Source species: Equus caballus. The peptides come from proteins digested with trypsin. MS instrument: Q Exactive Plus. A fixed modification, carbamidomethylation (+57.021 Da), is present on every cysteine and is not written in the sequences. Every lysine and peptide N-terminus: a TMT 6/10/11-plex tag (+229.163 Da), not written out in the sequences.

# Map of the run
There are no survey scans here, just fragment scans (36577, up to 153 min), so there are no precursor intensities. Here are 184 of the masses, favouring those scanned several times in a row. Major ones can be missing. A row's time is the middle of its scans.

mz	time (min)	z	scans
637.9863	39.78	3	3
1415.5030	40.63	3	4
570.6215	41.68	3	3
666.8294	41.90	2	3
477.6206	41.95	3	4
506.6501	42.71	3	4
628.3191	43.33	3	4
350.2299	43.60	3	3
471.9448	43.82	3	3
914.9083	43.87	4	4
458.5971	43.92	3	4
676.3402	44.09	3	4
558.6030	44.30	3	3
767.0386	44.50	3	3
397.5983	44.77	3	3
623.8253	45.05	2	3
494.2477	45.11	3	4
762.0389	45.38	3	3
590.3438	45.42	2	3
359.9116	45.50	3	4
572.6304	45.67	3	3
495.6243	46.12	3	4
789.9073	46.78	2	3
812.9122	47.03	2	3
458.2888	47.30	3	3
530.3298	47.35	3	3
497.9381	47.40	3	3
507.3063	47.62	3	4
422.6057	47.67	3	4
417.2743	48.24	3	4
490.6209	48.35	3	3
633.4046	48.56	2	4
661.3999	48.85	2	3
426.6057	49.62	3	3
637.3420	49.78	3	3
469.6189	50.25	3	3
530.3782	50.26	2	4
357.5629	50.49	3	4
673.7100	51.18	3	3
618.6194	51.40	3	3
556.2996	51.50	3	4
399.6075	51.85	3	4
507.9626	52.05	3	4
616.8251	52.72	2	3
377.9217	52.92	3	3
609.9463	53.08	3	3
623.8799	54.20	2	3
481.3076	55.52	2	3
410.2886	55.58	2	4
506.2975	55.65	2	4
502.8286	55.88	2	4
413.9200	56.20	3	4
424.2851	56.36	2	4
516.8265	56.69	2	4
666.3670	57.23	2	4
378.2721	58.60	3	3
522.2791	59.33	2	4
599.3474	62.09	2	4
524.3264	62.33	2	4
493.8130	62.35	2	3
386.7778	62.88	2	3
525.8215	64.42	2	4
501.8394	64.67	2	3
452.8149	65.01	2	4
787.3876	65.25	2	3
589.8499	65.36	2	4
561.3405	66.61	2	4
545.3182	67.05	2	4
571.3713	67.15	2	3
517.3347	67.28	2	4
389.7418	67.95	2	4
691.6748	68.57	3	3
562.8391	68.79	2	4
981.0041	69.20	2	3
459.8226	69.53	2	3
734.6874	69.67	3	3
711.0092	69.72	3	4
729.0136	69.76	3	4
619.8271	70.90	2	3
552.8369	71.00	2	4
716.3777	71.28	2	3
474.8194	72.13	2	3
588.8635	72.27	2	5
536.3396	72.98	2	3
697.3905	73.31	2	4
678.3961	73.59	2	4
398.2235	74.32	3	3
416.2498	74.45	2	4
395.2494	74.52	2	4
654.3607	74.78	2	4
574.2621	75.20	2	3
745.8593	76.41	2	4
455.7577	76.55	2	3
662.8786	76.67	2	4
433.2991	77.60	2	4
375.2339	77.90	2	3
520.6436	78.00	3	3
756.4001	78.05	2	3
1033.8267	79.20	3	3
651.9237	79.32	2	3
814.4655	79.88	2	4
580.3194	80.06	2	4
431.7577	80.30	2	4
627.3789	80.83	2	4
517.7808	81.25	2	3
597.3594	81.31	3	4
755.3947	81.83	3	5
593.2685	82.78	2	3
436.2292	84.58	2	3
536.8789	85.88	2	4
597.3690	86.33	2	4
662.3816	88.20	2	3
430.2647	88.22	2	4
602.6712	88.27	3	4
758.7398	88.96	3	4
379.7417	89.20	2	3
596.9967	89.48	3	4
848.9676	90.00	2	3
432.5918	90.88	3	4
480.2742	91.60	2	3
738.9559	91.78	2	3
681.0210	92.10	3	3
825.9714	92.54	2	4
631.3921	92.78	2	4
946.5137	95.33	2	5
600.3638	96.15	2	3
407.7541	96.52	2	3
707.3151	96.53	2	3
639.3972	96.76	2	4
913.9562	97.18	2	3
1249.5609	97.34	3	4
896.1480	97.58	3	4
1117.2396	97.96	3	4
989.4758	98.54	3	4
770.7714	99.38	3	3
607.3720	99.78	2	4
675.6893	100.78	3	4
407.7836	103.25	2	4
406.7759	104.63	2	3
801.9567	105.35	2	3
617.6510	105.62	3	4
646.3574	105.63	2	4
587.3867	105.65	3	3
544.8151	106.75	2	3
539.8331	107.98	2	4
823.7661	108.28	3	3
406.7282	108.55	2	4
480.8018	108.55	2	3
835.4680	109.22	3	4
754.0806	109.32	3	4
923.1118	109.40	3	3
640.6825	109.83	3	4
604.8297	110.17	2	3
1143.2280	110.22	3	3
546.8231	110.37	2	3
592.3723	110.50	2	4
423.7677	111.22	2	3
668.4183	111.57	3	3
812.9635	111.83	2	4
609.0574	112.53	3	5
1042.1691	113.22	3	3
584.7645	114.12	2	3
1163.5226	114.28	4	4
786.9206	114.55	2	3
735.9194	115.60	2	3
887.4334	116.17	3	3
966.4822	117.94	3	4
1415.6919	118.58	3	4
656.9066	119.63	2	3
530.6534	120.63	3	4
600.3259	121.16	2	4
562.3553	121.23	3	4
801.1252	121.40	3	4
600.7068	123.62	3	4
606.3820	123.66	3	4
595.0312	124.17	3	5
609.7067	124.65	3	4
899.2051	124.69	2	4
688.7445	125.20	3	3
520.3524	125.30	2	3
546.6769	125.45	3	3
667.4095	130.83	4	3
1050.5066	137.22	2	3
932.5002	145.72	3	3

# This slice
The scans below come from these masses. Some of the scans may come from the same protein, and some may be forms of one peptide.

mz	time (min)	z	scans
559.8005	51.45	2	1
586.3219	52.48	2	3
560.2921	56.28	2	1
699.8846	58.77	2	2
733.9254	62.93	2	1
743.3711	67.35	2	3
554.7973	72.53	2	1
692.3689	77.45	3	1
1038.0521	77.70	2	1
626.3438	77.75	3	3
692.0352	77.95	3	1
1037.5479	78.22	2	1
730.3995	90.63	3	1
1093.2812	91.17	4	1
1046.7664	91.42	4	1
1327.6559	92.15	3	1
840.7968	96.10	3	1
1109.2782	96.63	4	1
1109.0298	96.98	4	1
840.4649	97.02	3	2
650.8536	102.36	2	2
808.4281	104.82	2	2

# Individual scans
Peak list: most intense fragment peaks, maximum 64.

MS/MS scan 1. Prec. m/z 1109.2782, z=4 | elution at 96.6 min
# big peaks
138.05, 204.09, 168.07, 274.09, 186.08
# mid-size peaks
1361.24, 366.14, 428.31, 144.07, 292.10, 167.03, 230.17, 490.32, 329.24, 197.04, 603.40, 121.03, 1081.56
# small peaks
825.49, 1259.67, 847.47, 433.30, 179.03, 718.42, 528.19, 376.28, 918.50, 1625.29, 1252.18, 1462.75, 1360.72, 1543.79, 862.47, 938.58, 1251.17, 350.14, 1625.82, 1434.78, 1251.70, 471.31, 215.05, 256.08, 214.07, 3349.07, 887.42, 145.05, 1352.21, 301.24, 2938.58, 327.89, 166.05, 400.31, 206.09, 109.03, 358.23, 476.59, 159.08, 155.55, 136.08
Peak identities:
y1: 376.28
y2: 433.30
y3: 490.32
y4: 603.40
y5: 718.42
y6: 847.47
y7: 918.50
y8: 1081.56
b1: 329.24
b2: 428.31
b7: 825.49
b8: 938.58
a1: 301.24
a2: 400.31
ox HexNAc fragment: 138.05
ox HexNAc fragment: 144.07
ox HexNAc-2H2O: 168.07
ox HexNAc-H2O: 186.08
ox HexNAc: 204.09
ox NeuAc-H2O: 274.09
ox NeuAc: 292.10
ox HexHexNAc: 366.14
ox Hex2HexNAc: 528.19
Y1++: 1361.24
Y2++: 1462.75
Y3++: 1543.79
internal-GT: 159.08
imm(Y): 136.08
whole tag: 230.17
Top hit: VVPGSGVLN[Glycan:HexNAc4Hex5NeuAc1]GTQVYAEDLGGK isolated at M+2
How sure: 90%

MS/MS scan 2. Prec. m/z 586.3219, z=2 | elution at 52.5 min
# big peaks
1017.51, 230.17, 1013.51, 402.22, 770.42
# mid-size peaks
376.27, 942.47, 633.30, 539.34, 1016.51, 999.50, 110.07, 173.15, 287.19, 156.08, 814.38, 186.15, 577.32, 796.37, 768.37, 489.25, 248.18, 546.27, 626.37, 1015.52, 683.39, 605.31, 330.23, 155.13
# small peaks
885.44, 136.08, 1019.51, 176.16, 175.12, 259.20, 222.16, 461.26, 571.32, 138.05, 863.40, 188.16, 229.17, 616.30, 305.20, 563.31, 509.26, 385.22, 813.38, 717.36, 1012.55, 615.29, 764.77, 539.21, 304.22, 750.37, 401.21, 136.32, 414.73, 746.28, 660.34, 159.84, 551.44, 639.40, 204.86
Peak identities:
y1: 376.27
y2: 539.34
y3: 626.37
y4: 683.39
y5: 770.42
y6: 885.44
b1: 287.19
b2: 402.22
b3: 489.25
b4: 546.27
b5: 633.30
b6: 796.37
b5-H2O: 615.29
a1: 259.20
a3: 461.26
a5: 605.31
a6: 768.37
precursor-H2O++: 577.32
imm(Y): 136.08
whole tag: 230.17
Top hit: GDSGSYK
How sure: 99%

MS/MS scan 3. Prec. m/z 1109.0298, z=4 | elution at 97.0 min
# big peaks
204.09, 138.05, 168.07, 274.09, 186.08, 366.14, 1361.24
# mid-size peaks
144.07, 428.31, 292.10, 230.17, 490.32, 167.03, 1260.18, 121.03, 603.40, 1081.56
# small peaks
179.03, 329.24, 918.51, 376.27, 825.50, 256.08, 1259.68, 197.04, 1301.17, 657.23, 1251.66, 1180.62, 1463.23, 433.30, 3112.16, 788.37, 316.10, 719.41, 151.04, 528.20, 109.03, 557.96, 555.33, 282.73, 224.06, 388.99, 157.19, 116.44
Peak identities: no ion series assigned
Top hit: unknown

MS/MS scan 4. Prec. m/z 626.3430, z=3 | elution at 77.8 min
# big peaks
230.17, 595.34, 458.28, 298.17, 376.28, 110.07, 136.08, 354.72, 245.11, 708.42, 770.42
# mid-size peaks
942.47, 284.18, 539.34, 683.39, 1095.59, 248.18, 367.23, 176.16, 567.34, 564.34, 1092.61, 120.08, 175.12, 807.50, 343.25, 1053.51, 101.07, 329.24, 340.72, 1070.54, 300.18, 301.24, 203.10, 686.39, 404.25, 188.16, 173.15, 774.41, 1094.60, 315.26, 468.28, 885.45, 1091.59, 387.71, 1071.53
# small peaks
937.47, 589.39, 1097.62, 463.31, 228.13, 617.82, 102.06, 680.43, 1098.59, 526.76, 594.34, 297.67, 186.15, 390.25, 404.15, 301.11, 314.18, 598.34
Compared with scan 2, this peptide measures about 705.38 Da heavier. The peaks in common include scan 2's y1, y2, y4, y5 and y6.
Peak identities:
y1: 376.28
y2: 539.34
y4: 683.39
y5: 770.42
y6: 885.45
y7: 942.47
y8: 1070.54
b1: 343.25
b2: 458.28
b3: 595.34
b3++: 298.17
b4: 708.42
b4++: 354.72
b5: 807.50
b5++: 404.25
b6++: 468.28
y8-NH3: 1053.51
y8-H2O++: 526.76
a1: 315.26
a3: 567.34
a4: 680.43
internal-VQ: 228.13
internal-QGD: 301.11
imm(Q): 101.07
imm(H): 110.07
imm(Y): 136.08
whole tag: 230.17
Top hit: IDHLVQGDSGSYK
How sure: 99%

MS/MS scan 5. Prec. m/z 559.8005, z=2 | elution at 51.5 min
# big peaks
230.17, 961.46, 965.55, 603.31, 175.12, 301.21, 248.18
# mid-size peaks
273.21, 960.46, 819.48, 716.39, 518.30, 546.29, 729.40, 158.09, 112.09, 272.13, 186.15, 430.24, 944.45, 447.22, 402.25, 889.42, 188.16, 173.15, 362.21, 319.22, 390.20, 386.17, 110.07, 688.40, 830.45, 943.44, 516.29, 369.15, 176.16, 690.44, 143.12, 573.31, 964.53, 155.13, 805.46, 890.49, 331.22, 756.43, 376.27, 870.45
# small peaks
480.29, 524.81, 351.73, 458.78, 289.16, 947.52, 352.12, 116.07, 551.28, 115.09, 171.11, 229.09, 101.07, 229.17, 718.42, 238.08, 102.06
Peak identities:
y1: 175.12
y2: 289.16
y4: 516.29
y5: 573.31
y7: 729.40
b1: 390.20
b2: 447.22
b3: 546.29
b4: 603.31
b5: 716.39
y1-NH3: 158.09
y2-NH3: 272.13
y3-NH3: 386.17
a1: 362.21
a3: 518.30
a5: 688.40
imm(R-NH3): 112.09
whole tag: 230.17
Top hit: CGVGINNR
How sure: 99%

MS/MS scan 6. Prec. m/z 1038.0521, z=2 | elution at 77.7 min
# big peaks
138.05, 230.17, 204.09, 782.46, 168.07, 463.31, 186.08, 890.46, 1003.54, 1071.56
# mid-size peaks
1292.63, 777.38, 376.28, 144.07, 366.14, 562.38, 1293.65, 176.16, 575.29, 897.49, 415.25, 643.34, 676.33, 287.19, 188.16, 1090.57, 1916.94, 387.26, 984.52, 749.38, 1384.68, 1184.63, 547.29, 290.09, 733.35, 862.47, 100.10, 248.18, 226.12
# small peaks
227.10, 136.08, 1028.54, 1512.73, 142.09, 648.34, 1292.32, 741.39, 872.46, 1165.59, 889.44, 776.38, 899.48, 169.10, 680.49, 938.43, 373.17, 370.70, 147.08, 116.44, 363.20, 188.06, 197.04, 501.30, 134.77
Peak identities:
y1: 376.28
y2: 463.31
y3: 562.38
y5: 782.46
y6: 897.49
y7: 984.52
y8: 1071.56
y9: 1184.63
b1: 287.19
b2: 415.25
b3: 575.29
b4: 676.33
b5: 777.38
b6: 890.46
b7: 1003.54
b8: 1090.57
b10: 1292.63
b12: 1512.73
b6-H2O: 872.46
a2: 387.26
a3: 547.29
a4: 648.34
a6: 862.47
precursor-H2O++: 1028.54
imm(Y): 136.08
whole tag: 230.17
Top hit: GQCTTLISSN[Deamidated]GYVSK isolated at M+1
How sure: 90%

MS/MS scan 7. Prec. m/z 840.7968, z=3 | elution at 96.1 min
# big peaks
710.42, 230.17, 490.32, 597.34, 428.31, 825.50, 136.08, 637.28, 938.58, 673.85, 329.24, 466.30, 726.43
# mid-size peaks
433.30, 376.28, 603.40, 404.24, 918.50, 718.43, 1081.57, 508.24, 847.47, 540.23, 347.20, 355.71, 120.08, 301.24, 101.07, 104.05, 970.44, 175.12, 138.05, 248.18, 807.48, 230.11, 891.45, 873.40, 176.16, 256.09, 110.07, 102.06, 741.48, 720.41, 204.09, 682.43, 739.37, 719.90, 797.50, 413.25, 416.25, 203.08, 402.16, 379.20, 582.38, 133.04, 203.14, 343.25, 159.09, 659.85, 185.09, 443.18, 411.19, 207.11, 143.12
Peak identities:
y1: 376.28
y2: 433.30
y3: 490.32
y4: 603.40
y5: 718.43
y6: 847.47
y7: 918.50
y8: 1081.57
b1: 329.24
b2: 428.31
b4: 582.38
b6: 726.43
b7: 825.50
b8: 938.58
a1: 301.24
internal-N[Deamidated]GTQ: 402.16
imm(Q): 101.07
imm(E): 102.06
imm(Y): 136.08
whole tag: 230.17
Top hit: VVPGSGVLN[Deamidated]GTQVYAEDLGGK isolated at M+1
How sure: 85%
Could also be: anything else (confidence 15%)

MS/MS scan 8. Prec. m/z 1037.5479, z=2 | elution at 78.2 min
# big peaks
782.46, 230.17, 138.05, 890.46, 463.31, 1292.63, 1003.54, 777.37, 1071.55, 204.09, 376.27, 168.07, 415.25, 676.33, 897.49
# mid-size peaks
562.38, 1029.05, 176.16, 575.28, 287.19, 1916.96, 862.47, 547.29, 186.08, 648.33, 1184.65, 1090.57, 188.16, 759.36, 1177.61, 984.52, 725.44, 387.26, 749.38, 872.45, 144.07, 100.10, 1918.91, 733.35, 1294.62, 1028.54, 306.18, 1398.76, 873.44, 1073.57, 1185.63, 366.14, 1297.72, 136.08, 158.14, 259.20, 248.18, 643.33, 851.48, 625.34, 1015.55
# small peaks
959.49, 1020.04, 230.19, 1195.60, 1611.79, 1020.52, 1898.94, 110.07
Peak identities:
y1: 376.27
y2: 463.31
y3: 562.38
y4: 725.44
y5: 782.46
y6: 897.49
y7: 984.52
y8: 1071.55
y10: 1297.72
y11: 1398.76
b1: 287.19
b2: 415.25
b3: 575.28
b4: 676.33
b5: 777.37
b6: 890.46
b7: 1003.54
b8: 1090.57
b9: 1177.61
b10: 1292.63
b13: 1611.79
b5-H2O: 759.36
b6-H2O: 872.45
a1: 259.20
a2: 387.26
a3: 547.29
a4: 648.33
a5: 749.38
precursor-H2O++: 1028.54
imm(Y): 136.08
whole tag: 230.17
precursor-H2O++ isotope: 1029.05
Top hit: GQCTTLISSN[Deamidated]GYVSK
How sure: 99%

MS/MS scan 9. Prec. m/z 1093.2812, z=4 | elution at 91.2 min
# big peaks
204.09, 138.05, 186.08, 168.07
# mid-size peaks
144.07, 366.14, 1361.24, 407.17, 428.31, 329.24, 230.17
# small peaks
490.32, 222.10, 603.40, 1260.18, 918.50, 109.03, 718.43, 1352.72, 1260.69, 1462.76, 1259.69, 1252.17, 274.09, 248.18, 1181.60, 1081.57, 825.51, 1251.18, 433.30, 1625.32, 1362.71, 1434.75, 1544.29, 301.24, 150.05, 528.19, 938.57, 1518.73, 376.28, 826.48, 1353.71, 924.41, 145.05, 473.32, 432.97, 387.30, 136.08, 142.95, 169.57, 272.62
Peak identities:
y1: 376.28
y2: 433.30
y3: 490.32
y4: 603.40
y5: 718.43
y7: 918.50
y8: 1081.57
b1: 329.24
b2: 428.31
b7: 825.51
a1: 301.24
ox HexNAc fragment: 138.05
ox HexNAc fragment: 144.07
ox HexNAc-2H2O: 168.07
ox HexNAc-H2O: 186.08
ox HexNAc: 204.09
ox HexHexNAc: 366.14
ox Hex2HexNAc: 528.19
Y0++: 1259.69
Y1++: 1361.24
imm(Y): 136.08
whole tag: 230.17
Y0++ isotope: 1260.18
Top hit: VVPGSGVLNGTQVYAEDLGGK, glycosylated (about 1851 Da of glycan, composition uncertain), taking the precursor as the M+1 isotope peak
How sure: 90%

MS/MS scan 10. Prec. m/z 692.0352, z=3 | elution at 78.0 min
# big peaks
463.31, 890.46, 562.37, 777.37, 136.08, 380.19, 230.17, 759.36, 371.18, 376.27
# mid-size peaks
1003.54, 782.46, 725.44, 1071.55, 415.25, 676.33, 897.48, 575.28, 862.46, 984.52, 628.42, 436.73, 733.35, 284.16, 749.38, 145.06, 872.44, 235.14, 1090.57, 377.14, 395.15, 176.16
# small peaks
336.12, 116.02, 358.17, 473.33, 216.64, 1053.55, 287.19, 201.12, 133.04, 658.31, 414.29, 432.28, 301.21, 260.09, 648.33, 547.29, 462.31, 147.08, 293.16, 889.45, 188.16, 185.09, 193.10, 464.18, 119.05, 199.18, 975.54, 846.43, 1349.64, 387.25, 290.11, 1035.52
The same neutral mass as scan 8, in a different charge state and at about the same time. The peaks in common include that scan's y1, y2, y3, y4, y5, y6, y7 and y8.
Peak identities:
y1: 376.27
y2: 463.31
y3: 562.37
y4: 725.44
y5: 782.46
y6: 897.48
y7: 984.52
y8: 1071.55
b1: 287.19
b2: 415.25
b3: 575.28
b4: 676.33
b5: 777.37
b6: 890.46
b7: 1003.54
b8: 1090.57
b11: 1349.64
y8-H2O: 1053.55
b4-H2O: 658.31
b5-H2O: 759.36
b6-H2O: 872.44
a2: 387.25
a3: 547.29
a4: 648.33
a5: 749.38
a6: 862.46
a7: 975.54
internal-IS: 201.12
internal-SN[Deamidated]G: 260.09
internal-N[Deamidated]GY: 336.12
imm(C(cam)): 133.04
imm(Y): 136.08
whole tag: 230.17
Top hit: GQCTTLISSN[Deamidated]GYVSK
How sure: 99%

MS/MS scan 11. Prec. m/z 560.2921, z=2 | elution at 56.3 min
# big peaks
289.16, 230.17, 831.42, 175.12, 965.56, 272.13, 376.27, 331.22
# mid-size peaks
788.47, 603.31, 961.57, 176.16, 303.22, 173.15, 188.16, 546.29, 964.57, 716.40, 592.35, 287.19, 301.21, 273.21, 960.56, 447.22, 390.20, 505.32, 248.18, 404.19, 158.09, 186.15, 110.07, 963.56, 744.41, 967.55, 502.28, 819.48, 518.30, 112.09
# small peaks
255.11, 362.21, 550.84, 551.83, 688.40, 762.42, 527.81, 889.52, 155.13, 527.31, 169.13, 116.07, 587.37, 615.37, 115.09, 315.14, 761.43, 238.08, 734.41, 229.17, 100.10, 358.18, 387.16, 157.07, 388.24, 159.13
Compared with scan 5, the neutral mass is about 0.98 Da heavier. The peaks in common include that scan's b1, b2, b3, b4, y1 and y2.
Peak identities:
y1: 175.12
y2: 289.16
y3: 404.19
b1: 390.20
b2: 447.22
b3: 546.29
b4: 603.31
b6: 831.42
y1-NH3: 158.09
y2-NH3: 272.13
y3-NH3: 387.16
a1: 362.21
a3: 518.30
imm(R-NH3): 112.09
whole tag: 230.17
Top hit: CGVGIN[Deamidated]NR
How sure: 99%

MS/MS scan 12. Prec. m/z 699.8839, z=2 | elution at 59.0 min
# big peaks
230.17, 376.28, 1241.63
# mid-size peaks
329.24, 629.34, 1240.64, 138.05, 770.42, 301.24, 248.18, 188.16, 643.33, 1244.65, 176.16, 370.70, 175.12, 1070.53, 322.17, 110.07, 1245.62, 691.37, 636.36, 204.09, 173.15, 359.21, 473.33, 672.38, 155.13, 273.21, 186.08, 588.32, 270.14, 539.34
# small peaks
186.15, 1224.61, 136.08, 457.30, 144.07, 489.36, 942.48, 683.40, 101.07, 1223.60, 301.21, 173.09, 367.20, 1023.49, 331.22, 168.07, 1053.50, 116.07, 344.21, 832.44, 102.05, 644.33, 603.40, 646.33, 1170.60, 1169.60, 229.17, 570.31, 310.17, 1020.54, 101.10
Compared with scan 2, the neutral mass is about 227.12 Da heavier. Recurring here: that scan's y1, y2, y4 and y5. Moved by the same mass: scan 2's b2 to 629.34 (b4 here), b6 to 1023.49 (b8 here).
Peak identities:
y1: 376.28
y2: 539.34
y4: 683.40
y5: 770.42
y7: 942.48
y8: 1070.53
b1: 329.24
b2: 457.30
b4: 629.34
b8: 1023.49
y8-NH3: 1053.50
a1: 301.24
precursor-NH3++: 691.37
imm(Q): 101.07
imm(Y): 136.08
whole tag: 230.17
Top hit: VQGDSGSYK
How sure: 99%

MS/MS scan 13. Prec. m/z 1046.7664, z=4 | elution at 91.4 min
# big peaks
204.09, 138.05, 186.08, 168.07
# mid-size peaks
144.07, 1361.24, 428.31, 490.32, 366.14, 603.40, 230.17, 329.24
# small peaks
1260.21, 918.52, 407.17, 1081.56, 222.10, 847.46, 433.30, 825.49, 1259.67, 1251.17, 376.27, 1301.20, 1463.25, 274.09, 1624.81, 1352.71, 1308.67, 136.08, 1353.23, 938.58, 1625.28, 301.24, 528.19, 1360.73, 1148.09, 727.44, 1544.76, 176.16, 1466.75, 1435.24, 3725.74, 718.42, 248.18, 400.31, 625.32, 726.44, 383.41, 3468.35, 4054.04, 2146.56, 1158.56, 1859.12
Peak identities:
y1: 376.27
y2: 433.30
y3: 490.32
y4: 603.40
y5: 718.42
y6: 847.46
y7: 918.52
y8: 1081.56
y10: 1308.67
y12: 1466.75
b1: 329.24
b2: 428.31
b6: 726.44
b7: 825.49
b8: 938.58
a1: 301.24
a2: 400.31
ox HexNAc fragment: 138.05
ox HexNAc fragment: 144.07
ox HexNAc-2H2O: 168.07
ox HexNAc-H2O: 186.08
ox HexNAc: 204.09
ox HexHexNAc: 366.14
ox Hex2HexNAc: 528.19
Y0++: 1259.67
Y1++: 1361.24
Y4++: 1624.81
imm(Y): 136.08
whole tag: 230.17
Top hit: VVPGSGVLNGTQVYAEDLGGK carrying about 1664 Da of N-glycan of unsettled composition, taking the precursor as the M+2 isotope peak
How sure: 90%

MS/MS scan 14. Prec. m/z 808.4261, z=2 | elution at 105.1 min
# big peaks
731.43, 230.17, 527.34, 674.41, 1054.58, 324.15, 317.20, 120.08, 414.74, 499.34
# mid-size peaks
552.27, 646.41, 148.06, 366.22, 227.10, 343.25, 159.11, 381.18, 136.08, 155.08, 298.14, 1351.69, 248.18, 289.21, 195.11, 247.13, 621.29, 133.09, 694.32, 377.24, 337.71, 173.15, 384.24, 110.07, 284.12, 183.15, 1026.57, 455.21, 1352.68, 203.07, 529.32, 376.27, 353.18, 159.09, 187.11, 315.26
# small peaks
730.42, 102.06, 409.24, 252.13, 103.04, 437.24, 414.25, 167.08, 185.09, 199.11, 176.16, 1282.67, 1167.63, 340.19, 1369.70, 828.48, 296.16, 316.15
Peak identities:
y1: 148.06
y2: 247.13
b1: 317.20
b2: 414.25
b3: 527.34
b4: 674.41
b5: 731.43
b6: 828.48
b8: 1054.58
y3-H2O: 316.15
b11-H2O: 1351.69
a1: 289.21
a3: 499.34
a4: 646.41
internal-GP: 155.08
internal-SV-CO: 159.11
internal-SV: 187.11
internal-PP: 195.11
internal-PE-CO: 199.11
internal-DS: 203.07
internal-PE: 227.10
internal-GPP: 252.13
internal-PPE: 324.15
internal-PEI: 340.19
internal-GPPE: 381.18
internal-PPEI: 437.24
internal-PEID: 455.21
internal-PPEID: 552.27
imm(E): 102.06
imm(F): 120.08
whole tag: 230.17
Top hit: SPIFGPPEIDSVE
How sure: 99%

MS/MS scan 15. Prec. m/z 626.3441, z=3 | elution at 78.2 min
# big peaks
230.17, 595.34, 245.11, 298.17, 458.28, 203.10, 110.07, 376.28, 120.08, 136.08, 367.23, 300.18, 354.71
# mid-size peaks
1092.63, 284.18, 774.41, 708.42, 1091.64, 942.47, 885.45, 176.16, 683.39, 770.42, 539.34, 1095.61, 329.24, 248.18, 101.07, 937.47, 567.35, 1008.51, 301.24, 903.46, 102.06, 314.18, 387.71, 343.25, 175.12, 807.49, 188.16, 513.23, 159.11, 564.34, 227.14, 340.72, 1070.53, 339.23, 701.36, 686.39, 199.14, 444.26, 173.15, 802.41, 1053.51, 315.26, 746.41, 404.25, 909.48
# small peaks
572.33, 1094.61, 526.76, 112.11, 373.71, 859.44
The same precursor as scan 4. Recurring here: that scan's b5++, y1, y2, y4, y5, y6, y7 and y8.
Peak identities:
y1: 376.28
y2: 539.34
y4: 683.39
y5: 770.42
y6: 885.45
y7: 942.47
y8: 1070.53
b1: 343.25
b2: 458.28
b3: 595.34
b3++: 298.17
b4: 708.42
b4++: 354.71
b5: 807.49
b5++: 404.25
y8-NH3: 1053.51
y8-H2O++: 526.76
y11-H2O++: 701.36
a1: 315.26
a3: 567.35
imm(Q): 101.07
imm(H): 110.07
imm(Y): 136.08
whole tag: 230.17
Top hit: IDHLVQGDSGSYK
How sure: 99%

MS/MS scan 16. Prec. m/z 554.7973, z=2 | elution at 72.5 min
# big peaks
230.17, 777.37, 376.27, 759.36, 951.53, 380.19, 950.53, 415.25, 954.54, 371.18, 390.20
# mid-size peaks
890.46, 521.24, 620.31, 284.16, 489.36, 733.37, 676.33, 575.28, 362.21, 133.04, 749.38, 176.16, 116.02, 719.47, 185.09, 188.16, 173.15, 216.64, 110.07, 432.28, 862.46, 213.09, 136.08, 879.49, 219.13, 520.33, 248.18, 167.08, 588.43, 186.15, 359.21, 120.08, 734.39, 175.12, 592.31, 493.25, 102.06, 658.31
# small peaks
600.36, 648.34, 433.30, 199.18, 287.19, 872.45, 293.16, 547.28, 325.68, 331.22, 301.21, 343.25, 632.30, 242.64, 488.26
Compared with scan 8, this peptide measures about 965.50 Da lighter. Recurring here: scan 8's b1, b2, b3, b4, b5 and b6.
Peak identities:
y2: 219.13
b1: 287.19
b2: 415.25
b3: 575.28
b4: 676.33
b5: 777.37
b6: 890.46
b4-H2O: 658.31
b5-H2O: 759.36
b6-H2O: 872.45
a3: 547.28
a4: 648.34
a5: 749.38
a6: 862.46
imm(C(cam)): 133.04
whole tag: 230.17
Top hit: GQCTTLIS
How sure: 99%

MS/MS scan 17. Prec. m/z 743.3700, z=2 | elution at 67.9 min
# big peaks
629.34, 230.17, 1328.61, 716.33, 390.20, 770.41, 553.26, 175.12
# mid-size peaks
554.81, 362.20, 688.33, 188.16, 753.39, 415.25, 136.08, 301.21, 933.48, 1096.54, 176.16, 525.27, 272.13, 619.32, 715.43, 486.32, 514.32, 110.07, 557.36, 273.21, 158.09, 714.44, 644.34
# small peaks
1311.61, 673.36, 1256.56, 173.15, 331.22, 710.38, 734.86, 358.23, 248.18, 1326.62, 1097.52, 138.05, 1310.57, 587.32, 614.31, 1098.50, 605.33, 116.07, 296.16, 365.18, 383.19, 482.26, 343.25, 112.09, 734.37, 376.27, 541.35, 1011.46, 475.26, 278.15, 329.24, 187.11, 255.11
Peak identities:
y1: 175.12
y4: 475.26
y6: 673.36
y7: 770.41
y8: 933.48
y9: 1096.54
b1: 390.20
b2: 553.26
b3: 716.33
b7: 1098.50
b9: 1311.61
y1-NH3: 158.09
y2-NH3: 272.13
y7-NH3: 753.39
a1: 362.20
a2: 525.27
a3: 688.33
precursor-H2O++: 734.37
internal-PPT-H2O: 278.15
internal-PPT: 296.16
internal-PPTS: 383.19
internal-PPTSV: 482.26
imm(R-NH3): 112.09
imm(Y): 136.08
whole tag: 230.17
precursor-H2O++ isotope: 734.86
Top hit: CYYPPTSVNR
How sure: 99%

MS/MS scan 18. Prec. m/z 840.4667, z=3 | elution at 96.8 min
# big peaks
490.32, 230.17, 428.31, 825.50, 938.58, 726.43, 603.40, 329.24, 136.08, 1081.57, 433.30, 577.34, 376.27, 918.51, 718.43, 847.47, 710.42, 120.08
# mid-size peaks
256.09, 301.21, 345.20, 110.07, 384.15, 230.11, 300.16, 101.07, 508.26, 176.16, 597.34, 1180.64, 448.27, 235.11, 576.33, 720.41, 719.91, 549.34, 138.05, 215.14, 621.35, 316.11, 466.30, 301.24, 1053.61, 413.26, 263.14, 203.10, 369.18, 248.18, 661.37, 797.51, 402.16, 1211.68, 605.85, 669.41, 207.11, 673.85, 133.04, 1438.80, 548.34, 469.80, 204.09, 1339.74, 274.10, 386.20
Peak identities:
y1: 376.27
y2: 433.30
y3: 490.32
y4: 603.40
y5: 718.43
y6: 847.47
y7: 918.51
y8: 1081.57
y9: 1180.64
b1: 329.24
b2: 428.31
b5: 669.41
b6: 726.43
b7: 825.50
b8: 938.58
b9: 1053.61
b11: 1211.68
b12: 1339.74
b13: 1438.80
a1: 301.24
a7: 797.51
internal-YA-CO: 207.11
internal-TQ: 230.11
internal-YA: 235.11
internal-N[Deamidated]GT-H2O: 256.09
internal-VY: 263.14
internal-N[Deamidated]GT: 274.10
internal-AED: 316.11
internal-GTQV: 386.20
internal-N[Deamidated]GTQ: 402.16
imm(Q): 101.07
imm(Y): 136.08
whole tag: 230.17
Top hit: VVPGSGVLN[Deamidated]GTQVYAEDLGGK
How sure: 98%

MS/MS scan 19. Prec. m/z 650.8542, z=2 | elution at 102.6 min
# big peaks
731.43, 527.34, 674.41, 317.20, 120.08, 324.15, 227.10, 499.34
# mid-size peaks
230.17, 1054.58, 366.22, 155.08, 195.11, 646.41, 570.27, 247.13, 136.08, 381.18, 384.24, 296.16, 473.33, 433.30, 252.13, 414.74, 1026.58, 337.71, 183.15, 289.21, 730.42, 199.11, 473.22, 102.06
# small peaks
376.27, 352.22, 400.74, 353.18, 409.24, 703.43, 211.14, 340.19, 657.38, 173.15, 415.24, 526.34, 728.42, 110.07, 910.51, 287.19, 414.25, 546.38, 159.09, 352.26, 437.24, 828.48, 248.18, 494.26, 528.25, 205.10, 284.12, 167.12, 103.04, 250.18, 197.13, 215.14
Compared with scan 14, this peptide measures about 315.14 Da lighter. Shared peaks include scan 14's b1, b2, b3, b4, b5, b6 and b8.
Peak identities:
y2: 247.13
y4: 473.22
y5: 570.27
b1: 317.20
b2: 414.25
b3: 527.34
b4: 674.41
b5: 731.43
b6: 828.48
b8: 1054.58
a1: 289.21
a3: 499.34
a4: 646.41
a5: 703.43
a8: 1026.58
internal-GP: 155.08
internal-PP-CO: 167.12
internal-PI-CO: 183.15
internal-PP: 195.11
internal-PE-CO: 199.11
internal-FG: 205.10
internal-PI: 211.14
internal-PE: 227.10
internal-GPP: 252.13
internal-PPE: 324.15
internal-PEI: 340.19
internal-GPPE: 381.18
internal-PPEI: 437.24
imm(E): 102.06
imm(F): 120.08
whole tag: 230.17
Top hit: SPIFGPPEID
How sure: 99%

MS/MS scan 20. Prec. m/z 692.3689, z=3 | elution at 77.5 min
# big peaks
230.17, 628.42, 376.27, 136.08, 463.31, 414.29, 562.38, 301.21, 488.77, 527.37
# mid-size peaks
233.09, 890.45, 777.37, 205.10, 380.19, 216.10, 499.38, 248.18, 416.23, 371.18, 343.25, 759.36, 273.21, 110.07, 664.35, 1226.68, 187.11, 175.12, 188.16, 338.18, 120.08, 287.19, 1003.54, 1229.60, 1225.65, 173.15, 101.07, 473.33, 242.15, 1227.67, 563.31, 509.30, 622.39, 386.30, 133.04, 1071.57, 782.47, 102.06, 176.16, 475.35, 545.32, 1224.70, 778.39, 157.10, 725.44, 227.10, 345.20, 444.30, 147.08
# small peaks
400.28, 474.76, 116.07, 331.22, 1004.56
Peak identities:
y1: 376.27
y2: 463.31
y3: 562.38
y4: 725.44
y5: 782.47
y8: 1071.57
b1: 287.19
b5: 777.37
b6: 890.45
b7: 1003.54
b5-H2O: 759.36
imm(Q): 101.07
imm(C(cam)): 133.04
imm(Y): 136.08
whole tag: 230.17
Top hit: GQCTTLISSN[Deamidated]GYVSK isolated at M+1
How sure: 90%

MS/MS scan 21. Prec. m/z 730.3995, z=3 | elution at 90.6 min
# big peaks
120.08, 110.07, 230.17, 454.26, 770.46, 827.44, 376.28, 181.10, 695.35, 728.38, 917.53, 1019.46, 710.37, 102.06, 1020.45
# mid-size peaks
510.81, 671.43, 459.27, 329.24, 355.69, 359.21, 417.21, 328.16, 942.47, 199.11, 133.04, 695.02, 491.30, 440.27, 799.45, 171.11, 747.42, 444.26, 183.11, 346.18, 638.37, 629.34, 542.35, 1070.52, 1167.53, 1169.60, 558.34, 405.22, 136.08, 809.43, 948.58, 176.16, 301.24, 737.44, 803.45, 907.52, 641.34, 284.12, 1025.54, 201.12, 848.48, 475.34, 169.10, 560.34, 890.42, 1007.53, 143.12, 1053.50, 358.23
Compared with scan 15, this peptide measures about 312.17 Da heavier. Recurring here: that scan's y1, y7 and y8. Shifted by that mass, divided by the ion's charge: that scan's b2 to 770.46 (b5 here), b3 to 907.52 (b6 here), b3++ to 454.26 (b6++ here), b4++ to 510.81 (b7++ here), b5++ to 560.34 (b8++ here).
Peak identities:
y1: 376.28
y7: 942.47
y8: 1070.52
y9: 1169.60
y11++: 710.37
b1: 329.24
b3: 542.35
b5: 770.46
b6: 907.52
b6++: 454.26
b7++: 510.81
b8++: 560.34
y8-NH3: 1053.50
a1: 301.24
imm(H): 110.07
imm(Y): 136.08
whole tag: 230.17
Top hit: VVNIDHLVQGDSGSYK
How sure: 80%
Could also be: VVNIDHLVQDGSGSYK (confidence 10%)
The order of two neighbouring residues is in doubt.

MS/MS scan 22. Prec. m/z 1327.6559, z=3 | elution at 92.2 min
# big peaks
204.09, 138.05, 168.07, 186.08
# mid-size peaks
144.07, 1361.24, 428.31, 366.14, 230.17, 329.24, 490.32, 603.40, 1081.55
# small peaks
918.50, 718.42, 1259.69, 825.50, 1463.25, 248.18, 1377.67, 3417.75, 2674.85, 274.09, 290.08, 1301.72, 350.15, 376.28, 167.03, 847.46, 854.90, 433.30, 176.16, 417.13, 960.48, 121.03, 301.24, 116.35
Peak identities:
y1: 376.28
y2: 433.30
y3: 490.32
y4: 603.40
y5: 718.42
y6: 847.46
y7: 918.50
y8: 1081.55
b1: 329.24
b2: 428.31
b7: 825.50
y17-NH3++: 960.48
a1: 301.24
ox HexNAc fragment: 138.05
ox HexNAc fragment: 144.07
ox HexNAc-2H2O: 168.07
ox HexNAc-H2O: 186.08
ox HexNAc: 204.09
ox HexHexNAc: 366.14
Y0++: 1259.69
Y1++: 1361.24
whole tag: 230.17
Top hit: VVPGSGVLN[Glycan:HexNAc4Hex4]GTQVYAEDLGGK isolated at M+2
How sure: 90%

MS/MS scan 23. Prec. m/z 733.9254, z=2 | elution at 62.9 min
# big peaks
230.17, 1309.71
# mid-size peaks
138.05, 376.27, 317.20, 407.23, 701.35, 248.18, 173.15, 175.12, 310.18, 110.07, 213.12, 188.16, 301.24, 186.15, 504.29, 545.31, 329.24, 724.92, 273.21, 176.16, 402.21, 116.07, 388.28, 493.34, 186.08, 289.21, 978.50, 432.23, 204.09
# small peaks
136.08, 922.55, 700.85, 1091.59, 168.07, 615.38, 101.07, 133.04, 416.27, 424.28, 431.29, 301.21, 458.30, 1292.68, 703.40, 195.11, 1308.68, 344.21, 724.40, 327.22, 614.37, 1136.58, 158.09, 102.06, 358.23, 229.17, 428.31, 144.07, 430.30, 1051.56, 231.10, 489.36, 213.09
Peak identities:
y1: 376.27
y2: 489.36
y7: 922.55
y8: 1051.56
b1: 317.20
b2: 416.27
b3: 545.31
b8: 978.50
b9: 1091.59
a1: 289.21
a2: 388.28
precursor-H2O++: 724.92
imm(E): 102.06
whole tag: 230.17
Top hit: SVEGTSTSIK
How sure: 98%

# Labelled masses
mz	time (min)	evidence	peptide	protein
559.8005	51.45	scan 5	CGVGINNR	PIGR
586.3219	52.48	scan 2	GDSGSYK	PIGR
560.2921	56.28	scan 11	CGVGIN[Deamidated]NR	PIGR
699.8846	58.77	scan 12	VQGDSGSYK	PIGR
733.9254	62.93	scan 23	SVEGTSTSIK	PIGR
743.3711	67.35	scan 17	CYYPPTSVNR	PIGR
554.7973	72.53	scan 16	GQCTTLIS	PIGR
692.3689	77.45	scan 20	GQCTTLISSN[Deamidated]GYVSK isolated at M+1	PIGR
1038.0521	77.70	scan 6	GQCTTLISSN[Deamidated]GYVSK isolated at M+1	PIGR
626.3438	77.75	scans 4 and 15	IDHLVQGDSGSYK	PIGR
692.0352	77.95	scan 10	GQCTTLISSN[Deamidated]GYVSK	PIGR
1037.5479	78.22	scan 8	GQCTTLISSN[Deamidated]GYVSK	PIGR
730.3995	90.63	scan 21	VVNIDHLVQGDSGSYK (uncertain)	PIGR, if the peptide is right
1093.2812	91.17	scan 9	VVPGSGVLNGTQVYAEDLGGK with an N-glycan of about 1851 Da, composition not settled, taking the precursor as the M+1 isotope peak	PIGR
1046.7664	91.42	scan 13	VVPGSGVLNGTQVYAEDLGGK, glycosylated (about 1664 Da of glycan, composition uncertain), taking the precursor as the M+2 isotope peak	PIGR
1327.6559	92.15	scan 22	VVPGSGVLN[Glycan:HexNAc4Hex4]GTQVYAEDLGGK isolated at M+2	PIGR
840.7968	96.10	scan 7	VVPGSGVLN[Deamidated]GTQVYAEDLGGK isolated at M+1	PIGR
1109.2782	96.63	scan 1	VVPGSGVLN[Glycan:HexNAc4Hex5NeuAc1]GTQVYAEDLGGK isolated at M+2	PIGR
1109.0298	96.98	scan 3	no label	-
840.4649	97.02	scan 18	VVPGSGVLN[Deamidated]GTQVYAEDLGGK	PIGR
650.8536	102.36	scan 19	SPIFGPPEID	PIGR
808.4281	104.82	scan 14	SPIFGPPEIDSVE	PIGR

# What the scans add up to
- Scans 1, 2, 4, 5, 6, 7, 8, 9, 10, 11, 12, 13, 14, 15, 16, 17, 18, 19, 20, 22 and 23: 11 peptides of Polymeric immunoglobulin receptor (PIGR, A0A9L0T780). These scans cover residues 120-149, 162-176, 197-217 and 227-247 of its 862 residues. Scan 21 may belong here too.